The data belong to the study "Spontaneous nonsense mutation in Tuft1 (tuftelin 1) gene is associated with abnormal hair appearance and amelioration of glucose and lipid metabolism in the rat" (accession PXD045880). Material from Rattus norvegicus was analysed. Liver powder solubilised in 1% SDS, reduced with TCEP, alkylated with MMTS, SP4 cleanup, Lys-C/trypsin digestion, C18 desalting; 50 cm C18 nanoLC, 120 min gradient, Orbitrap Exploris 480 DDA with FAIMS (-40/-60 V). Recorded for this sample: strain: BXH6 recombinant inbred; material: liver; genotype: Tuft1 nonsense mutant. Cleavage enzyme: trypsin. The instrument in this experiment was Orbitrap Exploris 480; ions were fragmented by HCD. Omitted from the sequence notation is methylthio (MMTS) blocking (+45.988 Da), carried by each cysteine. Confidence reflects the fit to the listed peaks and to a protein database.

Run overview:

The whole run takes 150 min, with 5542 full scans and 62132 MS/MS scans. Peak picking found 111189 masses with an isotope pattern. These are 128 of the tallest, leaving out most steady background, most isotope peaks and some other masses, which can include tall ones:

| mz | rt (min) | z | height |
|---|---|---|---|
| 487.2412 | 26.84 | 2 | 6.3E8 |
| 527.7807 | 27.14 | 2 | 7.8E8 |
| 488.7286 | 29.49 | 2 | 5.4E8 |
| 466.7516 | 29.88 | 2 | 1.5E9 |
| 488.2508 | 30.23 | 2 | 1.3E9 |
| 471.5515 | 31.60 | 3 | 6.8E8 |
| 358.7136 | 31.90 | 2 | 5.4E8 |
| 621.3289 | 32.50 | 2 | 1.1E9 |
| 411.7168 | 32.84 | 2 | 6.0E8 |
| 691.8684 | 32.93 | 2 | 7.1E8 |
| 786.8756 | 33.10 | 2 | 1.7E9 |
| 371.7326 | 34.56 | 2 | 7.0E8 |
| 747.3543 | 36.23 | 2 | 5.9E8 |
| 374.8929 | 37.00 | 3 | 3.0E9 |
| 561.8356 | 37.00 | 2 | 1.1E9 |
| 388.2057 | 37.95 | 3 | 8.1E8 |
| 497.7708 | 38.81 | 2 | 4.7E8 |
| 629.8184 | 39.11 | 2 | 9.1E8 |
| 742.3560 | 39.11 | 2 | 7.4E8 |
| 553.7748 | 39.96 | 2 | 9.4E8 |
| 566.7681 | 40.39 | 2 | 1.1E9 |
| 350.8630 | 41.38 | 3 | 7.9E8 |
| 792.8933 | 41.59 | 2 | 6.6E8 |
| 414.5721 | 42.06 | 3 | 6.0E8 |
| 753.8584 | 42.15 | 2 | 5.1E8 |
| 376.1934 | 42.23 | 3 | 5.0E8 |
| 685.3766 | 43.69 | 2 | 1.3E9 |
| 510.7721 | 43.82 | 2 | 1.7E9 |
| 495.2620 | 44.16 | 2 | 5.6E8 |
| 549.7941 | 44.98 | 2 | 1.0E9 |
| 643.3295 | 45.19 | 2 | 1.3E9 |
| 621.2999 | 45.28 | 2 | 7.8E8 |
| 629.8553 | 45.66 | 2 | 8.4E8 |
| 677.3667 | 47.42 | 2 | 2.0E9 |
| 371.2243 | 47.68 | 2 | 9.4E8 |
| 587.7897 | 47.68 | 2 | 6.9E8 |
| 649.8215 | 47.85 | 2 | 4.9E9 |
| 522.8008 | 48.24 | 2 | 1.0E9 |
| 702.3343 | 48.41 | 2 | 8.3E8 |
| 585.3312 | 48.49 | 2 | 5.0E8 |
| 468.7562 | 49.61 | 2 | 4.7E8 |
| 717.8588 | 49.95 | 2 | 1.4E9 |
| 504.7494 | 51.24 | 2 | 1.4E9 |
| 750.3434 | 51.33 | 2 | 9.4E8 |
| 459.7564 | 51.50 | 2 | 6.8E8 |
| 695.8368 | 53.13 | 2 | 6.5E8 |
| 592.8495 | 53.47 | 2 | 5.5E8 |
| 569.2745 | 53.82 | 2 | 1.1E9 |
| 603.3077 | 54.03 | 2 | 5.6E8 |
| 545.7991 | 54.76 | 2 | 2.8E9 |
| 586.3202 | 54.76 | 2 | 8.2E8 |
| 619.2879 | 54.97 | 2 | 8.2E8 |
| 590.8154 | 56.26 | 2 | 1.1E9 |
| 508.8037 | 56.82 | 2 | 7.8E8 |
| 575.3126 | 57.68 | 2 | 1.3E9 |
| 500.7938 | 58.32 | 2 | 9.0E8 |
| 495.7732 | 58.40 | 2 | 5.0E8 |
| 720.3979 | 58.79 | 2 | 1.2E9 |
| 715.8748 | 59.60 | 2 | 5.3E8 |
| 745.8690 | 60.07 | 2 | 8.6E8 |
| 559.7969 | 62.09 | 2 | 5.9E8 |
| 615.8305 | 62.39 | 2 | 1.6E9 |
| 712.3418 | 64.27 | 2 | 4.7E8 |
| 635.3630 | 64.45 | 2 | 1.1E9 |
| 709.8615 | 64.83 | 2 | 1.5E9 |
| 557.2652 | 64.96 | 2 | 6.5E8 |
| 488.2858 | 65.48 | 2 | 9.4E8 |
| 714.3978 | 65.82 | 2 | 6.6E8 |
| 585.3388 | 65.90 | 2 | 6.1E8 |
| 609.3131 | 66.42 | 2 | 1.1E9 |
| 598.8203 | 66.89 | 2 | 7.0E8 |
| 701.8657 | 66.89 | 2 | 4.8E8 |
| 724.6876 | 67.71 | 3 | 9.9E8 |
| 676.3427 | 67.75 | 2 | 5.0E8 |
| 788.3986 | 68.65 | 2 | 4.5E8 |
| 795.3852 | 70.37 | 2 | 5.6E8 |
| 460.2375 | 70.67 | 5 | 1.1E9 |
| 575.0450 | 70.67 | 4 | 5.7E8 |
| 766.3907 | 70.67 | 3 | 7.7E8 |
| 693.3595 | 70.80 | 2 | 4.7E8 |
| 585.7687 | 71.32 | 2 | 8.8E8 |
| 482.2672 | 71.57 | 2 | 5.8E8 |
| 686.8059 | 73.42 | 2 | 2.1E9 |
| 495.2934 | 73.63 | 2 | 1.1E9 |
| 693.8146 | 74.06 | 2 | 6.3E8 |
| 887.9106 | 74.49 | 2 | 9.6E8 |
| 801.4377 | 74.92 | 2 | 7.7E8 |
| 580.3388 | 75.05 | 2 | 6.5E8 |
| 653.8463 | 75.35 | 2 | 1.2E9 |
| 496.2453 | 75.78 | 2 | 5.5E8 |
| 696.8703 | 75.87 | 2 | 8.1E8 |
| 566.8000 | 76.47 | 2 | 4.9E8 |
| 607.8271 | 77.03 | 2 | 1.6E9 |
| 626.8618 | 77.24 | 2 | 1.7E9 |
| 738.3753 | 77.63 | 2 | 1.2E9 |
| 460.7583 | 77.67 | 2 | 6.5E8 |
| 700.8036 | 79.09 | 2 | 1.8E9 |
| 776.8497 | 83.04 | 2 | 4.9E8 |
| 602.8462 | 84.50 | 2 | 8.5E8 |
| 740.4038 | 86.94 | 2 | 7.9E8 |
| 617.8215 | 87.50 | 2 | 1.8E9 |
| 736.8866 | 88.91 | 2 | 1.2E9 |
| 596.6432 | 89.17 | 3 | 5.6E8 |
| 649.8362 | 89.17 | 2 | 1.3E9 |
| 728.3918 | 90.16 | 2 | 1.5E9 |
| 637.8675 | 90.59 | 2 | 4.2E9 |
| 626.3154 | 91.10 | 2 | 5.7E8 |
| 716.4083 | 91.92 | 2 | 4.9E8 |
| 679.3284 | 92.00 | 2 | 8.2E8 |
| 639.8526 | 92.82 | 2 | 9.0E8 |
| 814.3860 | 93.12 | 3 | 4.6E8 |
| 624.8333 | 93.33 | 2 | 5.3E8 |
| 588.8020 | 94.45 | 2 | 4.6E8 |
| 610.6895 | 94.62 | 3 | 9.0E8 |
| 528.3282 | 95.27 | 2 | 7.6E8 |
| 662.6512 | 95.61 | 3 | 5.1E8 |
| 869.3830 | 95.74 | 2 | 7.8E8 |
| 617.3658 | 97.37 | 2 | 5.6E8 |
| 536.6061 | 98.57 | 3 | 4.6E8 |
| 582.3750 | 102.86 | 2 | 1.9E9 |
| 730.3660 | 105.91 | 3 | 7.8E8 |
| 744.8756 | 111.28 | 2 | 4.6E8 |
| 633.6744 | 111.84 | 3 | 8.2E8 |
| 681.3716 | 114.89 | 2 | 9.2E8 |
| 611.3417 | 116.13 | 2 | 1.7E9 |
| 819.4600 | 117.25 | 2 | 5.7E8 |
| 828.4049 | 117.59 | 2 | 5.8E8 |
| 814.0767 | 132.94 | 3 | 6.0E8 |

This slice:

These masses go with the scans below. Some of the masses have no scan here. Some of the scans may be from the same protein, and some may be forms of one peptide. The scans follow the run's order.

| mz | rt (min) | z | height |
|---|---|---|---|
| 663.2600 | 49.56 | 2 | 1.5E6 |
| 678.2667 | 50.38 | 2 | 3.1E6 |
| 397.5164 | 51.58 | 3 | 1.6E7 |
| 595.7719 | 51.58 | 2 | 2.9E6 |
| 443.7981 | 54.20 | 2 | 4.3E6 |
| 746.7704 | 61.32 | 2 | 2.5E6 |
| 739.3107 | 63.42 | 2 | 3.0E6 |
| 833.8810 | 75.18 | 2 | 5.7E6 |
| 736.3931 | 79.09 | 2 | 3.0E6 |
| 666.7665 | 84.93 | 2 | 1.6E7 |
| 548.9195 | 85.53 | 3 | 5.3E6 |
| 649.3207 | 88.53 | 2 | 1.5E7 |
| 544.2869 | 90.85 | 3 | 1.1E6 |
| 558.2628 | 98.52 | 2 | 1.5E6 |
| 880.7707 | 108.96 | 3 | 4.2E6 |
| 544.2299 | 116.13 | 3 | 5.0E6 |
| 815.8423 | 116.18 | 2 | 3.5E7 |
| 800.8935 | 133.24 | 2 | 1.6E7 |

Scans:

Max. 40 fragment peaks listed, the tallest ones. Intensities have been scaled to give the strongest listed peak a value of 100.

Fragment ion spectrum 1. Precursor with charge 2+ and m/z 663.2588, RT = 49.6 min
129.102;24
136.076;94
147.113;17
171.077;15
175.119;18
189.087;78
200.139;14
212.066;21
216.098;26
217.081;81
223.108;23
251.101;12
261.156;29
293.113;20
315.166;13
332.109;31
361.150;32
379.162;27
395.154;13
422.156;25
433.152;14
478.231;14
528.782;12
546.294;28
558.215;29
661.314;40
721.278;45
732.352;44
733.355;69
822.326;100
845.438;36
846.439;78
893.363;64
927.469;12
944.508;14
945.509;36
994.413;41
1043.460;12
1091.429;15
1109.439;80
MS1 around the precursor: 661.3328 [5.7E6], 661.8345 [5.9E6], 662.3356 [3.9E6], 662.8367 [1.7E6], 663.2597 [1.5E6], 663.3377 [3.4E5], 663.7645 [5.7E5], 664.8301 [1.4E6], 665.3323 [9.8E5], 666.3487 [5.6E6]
Possible sequences:
1. SEDTATYYCAR (0.99)
Protein: a variant or close relative of LOC367586 protein (LOC367586, Q5M7V3)
Ions assigned:
y1+: 175.119
y3+: 395.154
y4+: 558.215
y5+: 721.278
y6+: 822.326
y7+: 893.363
y8+: 994.413
y9+: 1109.439
b2+: 217.081
b3+: 332.109
b4+: 433.152
y9-H2O+: 1091.429
a2+: 189.087
Y immonium: 136.076

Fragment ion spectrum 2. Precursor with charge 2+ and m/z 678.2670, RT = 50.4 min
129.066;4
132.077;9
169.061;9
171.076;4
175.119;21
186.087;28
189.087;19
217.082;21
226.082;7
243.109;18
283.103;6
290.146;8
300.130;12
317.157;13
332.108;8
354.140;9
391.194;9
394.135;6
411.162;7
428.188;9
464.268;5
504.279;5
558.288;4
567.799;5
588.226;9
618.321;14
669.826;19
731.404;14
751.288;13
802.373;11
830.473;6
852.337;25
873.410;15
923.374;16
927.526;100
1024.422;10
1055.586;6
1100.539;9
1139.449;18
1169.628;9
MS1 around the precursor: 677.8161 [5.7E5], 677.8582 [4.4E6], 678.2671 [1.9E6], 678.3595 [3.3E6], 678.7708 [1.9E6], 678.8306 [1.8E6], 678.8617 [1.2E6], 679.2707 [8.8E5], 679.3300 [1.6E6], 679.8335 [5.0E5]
Possible sequences:
1. SEDTATYYCTR (0.99)
Protein: a variant or close relative of LOC367586 protein (LOC367586, Q5M7V3)
Ions assigned:
y1+: 175.119
y4+: 588.226
y5+: 751.288
y6+: 852.337
y7+: 923.374
y8+: 1024.422
y9+: 1139.449
b2+: 217.082
b3+: 332.108
a2+: 189.087

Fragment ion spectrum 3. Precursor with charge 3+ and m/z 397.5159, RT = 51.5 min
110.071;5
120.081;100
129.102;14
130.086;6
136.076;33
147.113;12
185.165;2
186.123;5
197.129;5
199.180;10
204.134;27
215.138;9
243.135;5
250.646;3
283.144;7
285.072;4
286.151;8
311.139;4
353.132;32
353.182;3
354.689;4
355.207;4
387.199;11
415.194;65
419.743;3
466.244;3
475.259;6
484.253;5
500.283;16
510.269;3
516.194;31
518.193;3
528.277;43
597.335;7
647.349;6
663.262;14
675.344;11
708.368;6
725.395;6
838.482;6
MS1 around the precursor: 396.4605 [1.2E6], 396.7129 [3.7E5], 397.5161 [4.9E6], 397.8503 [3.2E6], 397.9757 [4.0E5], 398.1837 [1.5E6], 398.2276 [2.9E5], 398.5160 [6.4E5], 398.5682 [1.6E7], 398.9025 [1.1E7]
Possible sequences:
1. REEIFYCGK (0.99)
Protein: Aldo-keto reductase family 1 member D1 (Akr1d1, P31210)
Ions assigned:
y1+: 147.113
y2+: 204.134
y3+: 353.132
y4+: 516.194
y5+: 663.262
b2+: 286.151
b3+: 415.194
b4+: 528.277
b5+: 675.344
y1-H2O+: 129.102
y1-NH3+: 130.086
y2-H2O+: 186.123
b4-H2O+: 510.269
a3+: 387.199
a4+: 500.283
a5+: 647.349
internal EI-CO: 215.138
internal EI: 243.135
internal FY-CO: 283.144
internal FY: 311.139
F immonium: 120.081
Y immonium: 136.076

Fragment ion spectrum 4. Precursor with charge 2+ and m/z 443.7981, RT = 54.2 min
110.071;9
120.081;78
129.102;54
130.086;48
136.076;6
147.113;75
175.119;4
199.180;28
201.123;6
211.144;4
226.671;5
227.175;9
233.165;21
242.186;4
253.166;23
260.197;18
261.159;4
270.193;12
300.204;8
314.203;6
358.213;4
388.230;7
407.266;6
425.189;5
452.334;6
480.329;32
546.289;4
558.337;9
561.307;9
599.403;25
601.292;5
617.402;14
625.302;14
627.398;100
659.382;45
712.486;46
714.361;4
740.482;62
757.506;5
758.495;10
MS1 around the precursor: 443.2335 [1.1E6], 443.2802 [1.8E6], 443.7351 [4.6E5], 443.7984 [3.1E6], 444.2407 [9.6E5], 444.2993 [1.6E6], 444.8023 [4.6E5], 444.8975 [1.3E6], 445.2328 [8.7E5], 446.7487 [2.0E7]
Possible sequences:
1. KLTQRIK (0.25)
2. KLTQRLK (0.25)
3. RIQTKIK (0.05)
4. another sequence or form (0.45)
Protein: RAS guanyl-releasing protein 1 (Rasgrp1, Q9R1K8), if the peptide is right
Ions assigned for the first candidate:
y1+: 147.113
y2+: 260.197
y6+: 758.495
b2+: 242.186
b5+: 627.398
b5++: 314.203
b6+: 740.482
y1-H2O+: 129.102
y1-NH3+: 130.086
a5+: 599.403
a6+: 712.486

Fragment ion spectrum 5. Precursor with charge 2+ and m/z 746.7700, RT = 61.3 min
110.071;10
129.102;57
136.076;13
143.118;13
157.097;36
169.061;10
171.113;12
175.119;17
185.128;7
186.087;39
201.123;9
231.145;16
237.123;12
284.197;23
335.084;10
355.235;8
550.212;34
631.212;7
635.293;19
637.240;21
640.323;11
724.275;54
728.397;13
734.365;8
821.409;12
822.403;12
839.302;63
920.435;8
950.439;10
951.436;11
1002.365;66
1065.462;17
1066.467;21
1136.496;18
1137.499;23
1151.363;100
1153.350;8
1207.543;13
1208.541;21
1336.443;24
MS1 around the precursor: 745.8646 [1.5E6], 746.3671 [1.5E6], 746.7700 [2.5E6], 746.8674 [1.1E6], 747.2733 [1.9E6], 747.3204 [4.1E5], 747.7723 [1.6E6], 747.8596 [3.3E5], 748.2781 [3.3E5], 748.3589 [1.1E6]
Possible sequences:
1. GVGQCYDSSPCER (0.99)
Protein: Heparan sulfate proteoglycan 2 (Hspg2, F1LTJ5)
Ions assigned:
y1+: 175.119
y4+: 550.212
y5+: 637.240
y6+: 724.275
y7+: 839.302
y8+: 1002.365
y9+: 1151.363
y11+: 1336.443
b2+: 157.097
y10-H2O++: 631.212
a2+: 129.102
internal GQ: 186.087
internal GQC: 335.084
Y immonium: 136.076
Likely co-fragmented peptide: GILAADESVGTMGNR [z=2] - b2+ 171.113, b3+ 284.197, b4+ 355.235, y6+ 635.293, y7+ 734.365, y9+ 950.439, y10+ 1065.462, y11+ 1136.496, y12+ 1207.543

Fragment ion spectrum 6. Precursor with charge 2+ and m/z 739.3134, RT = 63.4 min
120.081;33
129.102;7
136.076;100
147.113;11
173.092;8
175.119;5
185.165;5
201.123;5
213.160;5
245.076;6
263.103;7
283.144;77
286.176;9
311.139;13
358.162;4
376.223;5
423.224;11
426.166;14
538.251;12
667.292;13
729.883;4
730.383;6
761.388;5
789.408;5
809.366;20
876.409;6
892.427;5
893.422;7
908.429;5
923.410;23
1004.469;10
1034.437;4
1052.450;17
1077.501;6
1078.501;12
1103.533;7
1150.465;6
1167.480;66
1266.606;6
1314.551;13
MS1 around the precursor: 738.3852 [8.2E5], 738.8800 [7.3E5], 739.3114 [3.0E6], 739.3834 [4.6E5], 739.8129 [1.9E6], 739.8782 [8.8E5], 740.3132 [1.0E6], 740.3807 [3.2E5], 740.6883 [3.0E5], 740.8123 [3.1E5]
Possible sequences:
1. YFDENAAEDFEK (0.99)
Protein: Ubiquitin carboxyl-terminal hydrolase 15 (Usp15, Q9R085)
Ions assigned:
y1+: 147.113
y3+: 423.224
y4+: 538.251
y5+: 667.292
y7+: 809.366
y8+: 923.410
y9+: 1052.450
y10+: 1167.480
y11+: 1314.551
b2+: 311.139
b3+: 426.166
y1-H2O+: 129.102
y9-H2O+: 1034.437
a2+: 283.144
internal DE: 245.076
internal FD: 263.103
F immonium: 120.081
Y immonium: 136.076
Likely co-fragmented peptide: VLYVQDSLEGEAR [z=2] - y1+ 175.119, b2+ 213.160, b3+ 376.223, y8+ 876.409, y9+ 1004.469, y10+ 1103.533

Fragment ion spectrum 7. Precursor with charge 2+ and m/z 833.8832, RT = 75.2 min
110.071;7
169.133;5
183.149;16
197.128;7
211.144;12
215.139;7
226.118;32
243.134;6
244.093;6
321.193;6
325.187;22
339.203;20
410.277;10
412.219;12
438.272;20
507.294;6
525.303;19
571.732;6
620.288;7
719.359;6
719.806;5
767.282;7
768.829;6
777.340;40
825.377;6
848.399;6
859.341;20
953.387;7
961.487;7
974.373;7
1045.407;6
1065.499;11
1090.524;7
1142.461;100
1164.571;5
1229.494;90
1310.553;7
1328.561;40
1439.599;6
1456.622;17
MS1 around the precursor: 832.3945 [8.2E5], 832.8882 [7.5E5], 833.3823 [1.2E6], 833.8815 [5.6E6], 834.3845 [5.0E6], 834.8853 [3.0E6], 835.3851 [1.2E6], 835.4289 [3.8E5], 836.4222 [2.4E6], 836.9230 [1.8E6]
Possible sequences:
1. LPQVSPADSGEYVCR (0.99)
Protein: Heparan sulfate proteoglycan 2 (Hspg2, F1LTJ5)
Ions assigned:
y7+: 859.341
y8+: 974.373
y9+: 1045.407
y10+: 1142.461
y10++: 571.732
y11+: 1229.494
y12+: 1328.561
y13+: 1456.622
y14++: 777.340
b2+: 211.144
b3+: 339.203
b4+: 438.272
b5+: 525.303
y12-H2O+: 1310.553
y13-NH3+: 1439.599
y13-H2O++: 719.806
y14-NH3++: 768.829
b3-H2O+: 321.193
b5-H2O+: 507.294
a2+: 183.149
a4+: 410.277
internal PQ: 226.118
internal PQV: 325.187
internal PQVS: 412.219

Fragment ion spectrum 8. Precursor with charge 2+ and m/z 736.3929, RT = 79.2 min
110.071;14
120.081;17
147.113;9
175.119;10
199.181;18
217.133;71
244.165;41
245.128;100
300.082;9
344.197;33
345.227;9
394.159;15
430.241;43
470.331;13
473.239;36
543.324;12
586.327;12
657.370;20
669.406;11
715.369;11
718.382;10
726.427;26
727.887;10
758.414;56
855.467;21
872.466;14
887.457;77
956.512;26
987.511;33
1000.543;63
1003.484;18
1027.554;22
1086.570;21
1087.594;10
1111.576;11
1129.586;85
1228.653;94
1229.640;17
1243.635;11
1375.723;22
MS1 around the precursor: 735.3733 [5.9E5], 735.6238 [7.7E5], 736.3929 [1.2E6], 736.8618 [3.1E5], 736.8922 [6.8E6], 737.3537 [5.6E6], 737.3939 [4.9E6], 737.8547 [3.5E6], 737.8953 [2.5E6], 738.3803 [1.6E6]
Possible sequences:
1. GSIQVDGEELVIGR (0.90)
Protein: Heparan sulfate proteoglycan 2 (Hspg2, F1LTJ5)
Ions assigned:
y1+: 175.119
y3+: 345.227
y8+: 872.466
y9+: 987.511
y10+: 1086.570
y6-NH3+: 669.406
y8-NH3+: 855.467
p-NH3++: 727.887
Likely co-fragmented peptide: PFVELETNLPASR [z=2] - b2+ 245.128, b3+ 344.197, y4+ 430.241, b4+ 473.239, y5+ 543.324, y6+ 657.370, b6+ 715.369, y7+ 758.414, y8+ 887.457, y9+ 1000.543, y10+ 1129.586, y11+ 1228.653, y12+ 1375.723

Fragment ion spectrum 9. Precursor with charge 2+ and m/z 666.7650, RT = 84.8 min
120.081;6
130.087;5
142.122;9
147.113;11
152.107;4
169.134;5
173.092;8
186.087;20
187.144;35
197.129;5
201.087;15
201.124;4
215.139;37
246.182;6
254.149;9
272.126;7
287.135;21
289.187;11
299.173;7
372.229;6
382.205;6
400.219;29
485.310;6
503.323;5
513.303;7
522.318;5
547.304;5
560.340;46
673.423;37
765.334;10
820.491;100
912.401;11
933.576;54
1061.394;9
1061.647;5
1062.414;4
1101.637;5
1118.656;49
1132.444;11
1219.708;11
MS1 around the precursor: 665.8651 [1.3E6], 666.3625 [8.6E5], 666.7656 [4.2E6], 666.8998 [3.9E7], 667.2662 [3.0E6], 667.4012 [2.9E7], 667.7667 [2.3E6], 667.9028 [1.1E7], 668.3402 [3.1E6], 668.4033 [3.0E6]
Possible sequences:
1. AEACFVNCVER (0.90)
Protein: Mitochondrial import inner membrane translocase subunit Tim8 A (Timm8a, Q9WVA1)
Ions assigned:
y6+: 765.334
y7+: 912.401
y8+: 1061.394
y9+: 1132.444
b2+: 201.087
b3+: 272.126
y2-NH3+: 287.135
a2+: 173.092
F immonium: 120.081
Likely co-fragmented peptide: LTGQIFLGGSIVK [z=2] - y1+ 147.113, b2+ 215.139, y2+ 246.182, b4+ 400.219, b5+ 513.303, y6+ 560.340, y7+ 673.423, y8+ 820.491, y9+ 933.576, y11+ 1118.656, y12+ 1219.708

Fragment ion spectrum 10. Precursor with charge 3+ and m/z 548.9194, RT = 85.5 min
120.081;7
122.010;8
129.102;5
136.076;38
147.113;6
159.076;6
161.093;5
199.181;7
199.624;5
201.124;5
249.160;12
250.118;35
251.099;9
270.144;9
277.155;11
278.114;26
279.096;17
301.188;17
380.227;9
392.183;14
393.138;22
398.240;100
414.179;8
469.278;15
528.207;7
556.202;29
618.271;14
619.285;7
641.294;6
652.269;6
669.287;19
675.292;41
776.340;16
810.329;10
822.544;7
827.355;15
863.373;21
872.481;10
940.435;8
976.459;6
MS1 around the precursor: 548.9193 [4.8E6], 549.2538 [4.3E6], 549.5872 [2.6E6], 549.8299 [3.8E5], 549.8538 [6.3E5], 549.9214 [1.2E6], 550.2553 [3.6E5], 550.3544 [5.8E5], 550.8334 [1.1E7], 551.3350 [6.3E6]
Possible sequences:
1. NYDYILSTGCAPPGK (0.99)
Protein: Glycine N-methyltransferase (Gnmt, P13255)
Ions assigned:
y1+: 147.113
y3+: 301.188
y4+: 398.240
y4++: 199.624
y5+: 469.278
y6+: 618.271
y7+: 675.292
y8+: 776.340
y9+: 863.373
y10+: 976.459
b2+: 278.114
b3+: 393.138
b4+: 556.202
b5+: 669.287
y1-H2O+: 129.102
y4-H2O+: 380.227
b5-NH3+: 652.269
a2+: 250.118
a4+: 528.207
a5+: 641.294
internal TG: 159.076
internal LS: 201.124
internal YI-CO: 249.160
internal YI: 277.155
internal YD: 279.096
internal DYI: 392.183
Y immonium: 136.076

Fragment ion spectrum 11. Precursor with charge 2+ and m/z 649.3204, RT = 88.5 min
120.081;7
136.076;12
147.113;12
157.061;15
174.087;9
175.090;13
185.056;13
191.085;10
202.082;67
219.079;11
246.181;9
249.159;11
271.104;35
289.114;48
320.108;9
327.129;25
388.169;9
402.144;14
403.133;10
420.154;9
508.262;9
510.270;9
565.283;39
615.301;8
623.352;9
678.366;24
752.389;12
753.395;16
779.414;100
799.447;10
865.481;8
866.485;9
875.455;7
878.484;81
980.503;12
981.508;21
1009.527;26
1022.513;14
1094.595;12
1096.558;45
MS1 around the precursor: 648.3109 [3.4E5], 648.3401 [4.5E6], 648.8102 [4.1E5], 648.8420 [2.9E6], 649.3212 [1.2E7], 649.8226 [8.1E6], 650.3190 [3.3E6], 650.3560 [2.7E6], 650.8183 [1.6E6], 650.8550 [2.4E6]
Possible sequences:
1. SNSMVTLGCLVK (0.99)
Protein: LOC367586 protein (LOC367586, Q5M7V3) (or a close relative)
Ions assigned:
y1+: 147.113
y2+: 246.181
y4+: 508.262
y5+: 565.283
y6+: 678.366
y7+: 779.414
y8+: 878.484
y9+: 1009.527
y10+: 1096.558
b2+: 202.082
b3+: 289.114
b4+: 420.154
b2-NH3+: 185.056
b3-H2O+: 271.104
b4-H2O+: 402.144
a2+: 174.087
internal SM-CO: 191.085
internal SM: 219.079
internal LGC: 320.108
Likely co-fragmented peptide: MALDIEIATYR [z=2] - y4+ 510.270, y5+ 623.352, y6+ 752.389, y7+ 865.481, y8+ 980.503

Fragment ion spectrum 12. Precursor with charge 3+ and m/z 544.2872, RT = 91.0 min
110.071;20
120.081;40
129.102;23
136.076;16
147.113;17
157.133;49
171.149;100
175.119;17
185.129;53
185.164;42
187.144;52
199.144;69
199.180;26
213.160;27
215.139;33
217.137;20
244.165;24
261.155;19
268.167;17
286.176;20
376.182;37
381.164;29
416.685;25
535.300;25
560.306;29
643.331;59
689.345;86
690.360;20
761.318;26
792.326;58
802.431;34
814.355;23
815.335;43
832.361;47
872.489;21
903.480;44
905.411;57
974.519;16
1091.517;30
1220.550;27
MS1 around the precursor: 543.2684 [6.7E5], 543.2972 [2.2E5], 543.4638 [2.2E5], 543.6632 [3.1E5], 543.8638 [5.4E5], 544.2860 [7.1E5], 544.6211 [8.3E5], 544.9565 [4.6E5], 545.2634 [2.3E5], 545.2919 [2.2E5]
Possible sequences:
1. VVVIESVLCPSHFR (0.99)
Protein: Actin related protein 10 (Actr10, A0A8I6A8R4)
Ions assigned:
y1+: 175.119
y5+: 643.331
y6+: 792.326
y7+: 905.411
y9+: 1091.517
y10+: 1220.550
b2+: 199.144
a2+: 171.149
H immonium: 110.071
F immonium: 120.081

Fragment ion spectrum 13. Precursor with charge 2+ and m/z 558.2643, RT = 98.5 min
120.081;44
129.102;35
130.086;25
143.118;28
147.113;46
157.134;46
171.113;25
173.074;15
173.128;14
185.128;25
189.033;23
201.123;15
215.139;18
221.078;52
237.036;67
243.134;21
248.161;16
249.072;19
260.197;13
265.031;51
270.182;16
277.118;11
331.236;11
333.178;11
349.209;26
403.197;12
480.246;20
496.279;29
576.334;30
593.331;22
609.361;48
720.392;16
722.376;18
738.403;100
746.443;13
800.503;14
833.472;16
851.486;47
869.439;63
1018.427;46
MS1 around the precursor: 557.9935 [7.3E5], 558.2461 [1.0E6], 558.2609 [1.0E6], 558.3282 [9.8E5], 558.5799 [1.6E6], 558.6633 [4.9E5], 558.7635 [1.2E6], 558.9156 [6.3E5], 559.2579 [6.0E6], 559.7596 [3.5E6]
Possible sequences:
1. DCIELFTTK (0.99)
Protein: Ubiquitin carboxyl-terminal hydrolase 15 (Usp15, Q9R085)
Ions assigned:
y1+: 147.113
y2+: 248.161
y3+: 349.209
y4+: 496.279
y5+: 609.361
y6+: 738.403
y7+: 851.486
b2+: 265.031
y1-H2O+: 129.102
y1-NH3+: 130.086
y6-H2O+: 720.392
y7-H2O+: 833.472
a2+: 237.036
internal IE-CO: 215.139
internal IE: 243.134
F immonium: 120.081
Likely co-fragmented peptide: VCFELFADK [z=2] - b2+ 249.072, y3+ 333.178, y4+ 480.246, y5+ 593.331, y6+ 722.376, y7+ 869.439

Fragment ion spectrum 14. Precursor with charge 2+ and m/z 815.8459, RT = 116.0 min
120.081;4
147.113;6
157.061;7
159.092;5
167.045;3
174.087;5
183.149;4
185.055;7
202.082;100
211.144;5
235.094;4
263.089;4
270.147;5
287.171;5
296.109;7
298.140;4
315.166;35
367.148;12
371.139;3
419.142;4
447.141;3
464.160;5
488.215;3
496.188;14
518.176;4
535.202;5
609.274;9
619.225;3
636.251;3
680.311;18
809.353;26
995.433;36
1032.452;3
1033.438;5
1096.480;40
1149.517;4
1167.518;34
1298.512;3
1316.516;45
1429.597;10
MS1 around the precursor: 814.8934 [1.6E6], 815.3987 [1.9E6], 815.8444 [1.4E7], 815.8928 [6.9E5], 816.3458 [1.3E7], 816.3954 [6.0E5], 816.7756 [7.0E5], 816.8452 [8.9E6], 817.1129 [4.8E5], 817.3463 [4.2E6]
Possible sequences:
1. SNLCATWEALEACK (0.99)
Protein: Aldo-keto reductase family 1 member D1 (Akr1d1, P31210)
Ions assigned:
y1+: 147.113
y2+: 296.109
y3+: 367.148
y4+: 496.188
y5+: 609.274
y6+: 680.311
y7+: 809.353
y8+: 995.433
y9+: 1096.480
y10+: 1167.518
y11+: 1316.516
y12+: 1429.597
b2+: 202.082
b3+: 315.166
b4+: 464.160
b5+: 535.202
b6+: 636.251
y10-H2O+: 1149.517
y11-H2O+: 1298.512
b2-NH3+: 185.055
b3-NH3+: 298.140
b4-NH3+: 447.141
b5-NH3+: 518.176
b6-NH3+: 619.225
a2+: 174.087
a3+: 287.171
internal LC-CO: 235.094
internal LC: 263.089
internal ATWE: 488.215
W immonium: 159.092

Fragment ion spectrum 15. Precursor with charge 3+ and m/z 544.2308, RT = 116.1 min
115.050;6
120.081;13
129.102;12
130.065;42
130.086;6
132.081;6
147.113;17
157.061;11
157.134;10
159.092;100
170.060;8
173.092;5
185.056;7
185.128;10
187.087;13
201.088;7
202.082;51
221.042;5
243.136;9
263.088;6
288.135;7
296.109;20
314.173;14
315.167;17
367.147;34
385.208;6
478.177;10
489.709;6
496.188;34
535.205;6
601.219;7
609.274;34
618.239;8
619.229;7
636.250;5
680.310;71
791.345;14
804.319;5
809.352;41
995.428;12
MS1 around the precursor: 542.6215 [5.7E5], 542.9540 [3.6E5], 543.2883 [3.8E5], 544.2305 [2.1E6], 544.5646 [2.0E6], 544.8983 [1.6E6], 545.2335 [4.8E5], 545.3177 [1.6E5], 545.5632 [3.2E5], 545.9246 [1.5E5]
The same neutral mass as scan 14, at another charge and at about the same time. Recurring here: scan 14's y1+, y2+, y3+, y4+, y5+, y6+, y7+ and y8+.
Possible sequences:
1. SNLCATWEALEACK (0.99)
Protein: Aldo-keto reductase family 1 member D1 (Akr1d1, P31210)
Ions assigned:
y1+: 147.113
y2+: 296.109
y3+: 367.147
y4+: 496.188
y5+: 609.274
y6+: 680.310
y7+: 809.352
y8+: 995.428
b2+: 202.082
b3+: 315.167
b5+: 535.205
b6+: 636.250
y1-H2O+: 129.102
y1-NH3+: 130.086
y4-H2O+: 478.177
y7-H2O+: 791.345
y8-NH3++: 489.709
b2-NH3+: 185.056
b6-H2O+: 618.239
b7-H2O+: 804.319
internal AL-CO: 157.134
internal AT: 173.092
internal AL: 185.128
internal EA: 201.088
internal CA: 221.042
internal LE: 243.136
internal LC: 263.088
internal TW: 288.135
internal EAL: 314.173
internal ALEA: 385.208
W immonium: 159.092

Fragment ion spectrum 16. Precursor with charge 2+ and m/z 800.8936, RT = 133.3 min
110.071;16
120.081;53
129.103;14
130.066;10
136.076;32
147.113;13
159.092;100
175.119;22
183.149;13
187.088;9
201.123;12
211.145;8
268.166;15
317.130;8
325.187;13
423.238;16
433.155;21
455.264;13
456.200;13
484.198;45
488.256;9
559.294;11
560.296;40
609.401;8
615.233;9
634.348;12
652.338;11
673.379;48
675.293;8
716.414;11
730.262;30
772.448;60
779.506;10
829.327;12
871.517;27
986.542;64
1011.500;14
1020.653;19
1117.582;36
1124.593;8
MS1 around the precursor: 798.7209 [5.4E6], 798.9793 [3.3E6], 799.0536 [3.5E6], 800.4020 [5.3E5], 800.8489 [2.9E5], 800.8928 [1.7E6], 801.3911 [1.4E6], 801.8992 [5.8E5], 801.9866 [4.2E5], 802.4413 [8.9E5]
Possible sequences:
1. [Gln->pyro-Glu]-QWWMDVVLHTFR (0.99)
Protein: Haloacid dehalogenase-like hydrolase domain-containing protein 3 (Hdhd3, A6J7V3)
Ions assigned:
y1+: 175.119
y3+: 423.238
y4+: 560.296
y5+: 673.379
y6+: 772.448
y7+: 871.517
y8+: 986.542
y9+: 1117.582
y9++: 559.294
y10++: 652.338
b3+: 484.198
b4+: 615.233
b5+: 730.262
b6+: 829.327
a3+: 456.200
internal WMD: 433.155
H immonium: 110.071
F immonium: 120.081
W immonium: 159.092

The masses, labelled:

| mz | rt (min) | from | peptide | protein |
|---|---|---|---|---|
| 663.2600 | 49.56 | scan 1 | SEDTATYYCAR | a variant or close relative of LOC367586 protein (Q5M7V3) |
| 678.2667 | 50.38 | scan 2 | SEDTATYYCTR | a variant or close relative of LOC367586 protein (Q5M7V3) |
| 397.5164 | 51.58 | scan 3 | REEIFYCGK | Akr1d1 |
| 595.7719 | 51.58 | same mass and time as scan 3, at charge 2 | REEIFYCGK | Akr1d1 |
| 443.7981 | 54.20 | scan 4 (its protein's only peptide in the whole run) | KLTQRIK (only a guess) | Rasgrp1, if the peptide is right (rests on one peptide) |
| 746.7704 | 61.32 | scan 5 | GVGQCYDSSPCER | Hspg2 |
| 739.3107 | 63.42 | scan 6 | YFDENAAEDFEK | Usp15 |
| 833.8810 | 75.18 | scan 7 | LPQVSPADSGEYVCR | Hspg2 |
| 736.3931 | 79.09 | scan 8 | GSIQVDGEELVIGR | Hspg2 |
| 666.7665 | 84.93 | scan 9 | AEACFVNCVER | Timm8a |
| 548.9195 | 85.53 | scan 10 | NYDYILSTGCAPPGK | Gnmt |
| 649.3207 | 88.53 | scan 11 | SNSMVTLGCLVK | LOC367586 protein (Q5M7V3) (or a close relative) |
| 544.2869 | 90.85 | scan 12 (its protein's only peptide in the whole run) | VVVIESVLCPSHFR | Actr10 (rests on one peptide) |
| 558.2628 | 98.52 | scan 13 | DCIELFTTK | Usp15 |
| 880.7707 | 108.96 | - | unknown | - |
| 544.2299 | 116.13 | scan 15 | SNLCATWEALEACK | Akr1d1 |
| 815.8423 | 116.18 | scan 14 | SNLCATWEALEACK | Akr1d1 |
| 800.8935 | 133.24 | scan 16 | [Gln->pyro-Glu]-QWWMDVVLHTFR | Hdhd3 |

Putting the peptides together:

- Scans 1, 2 and 11: 3 peptides of LOC367586 protein (LOC367586, Q5M7V3) or of its close relatives.
- Scans 3, 14 and 15: 2 peptides of Aldo-keto reductase family 1 member D1 (Akr1d1, P31210). These scans cover residues 78-86 and 144-157 of its 326 residues.
- Scans 5, 7 and 8: 3 peptides of Heparan sulfate proteoglycan 2 (Hspg2, F1LTJ5). These scans cover residues 2119-2133, 4116-4128 and 4322-4335 of its 4408 residues.
- Scans 6 and 13: 2 peptides of Ubiquitin carboxyl-terminal hydrolase 15 (Usp15, Q9R085). These scans cover residues 732-743 and 761-769 of its 952 residues.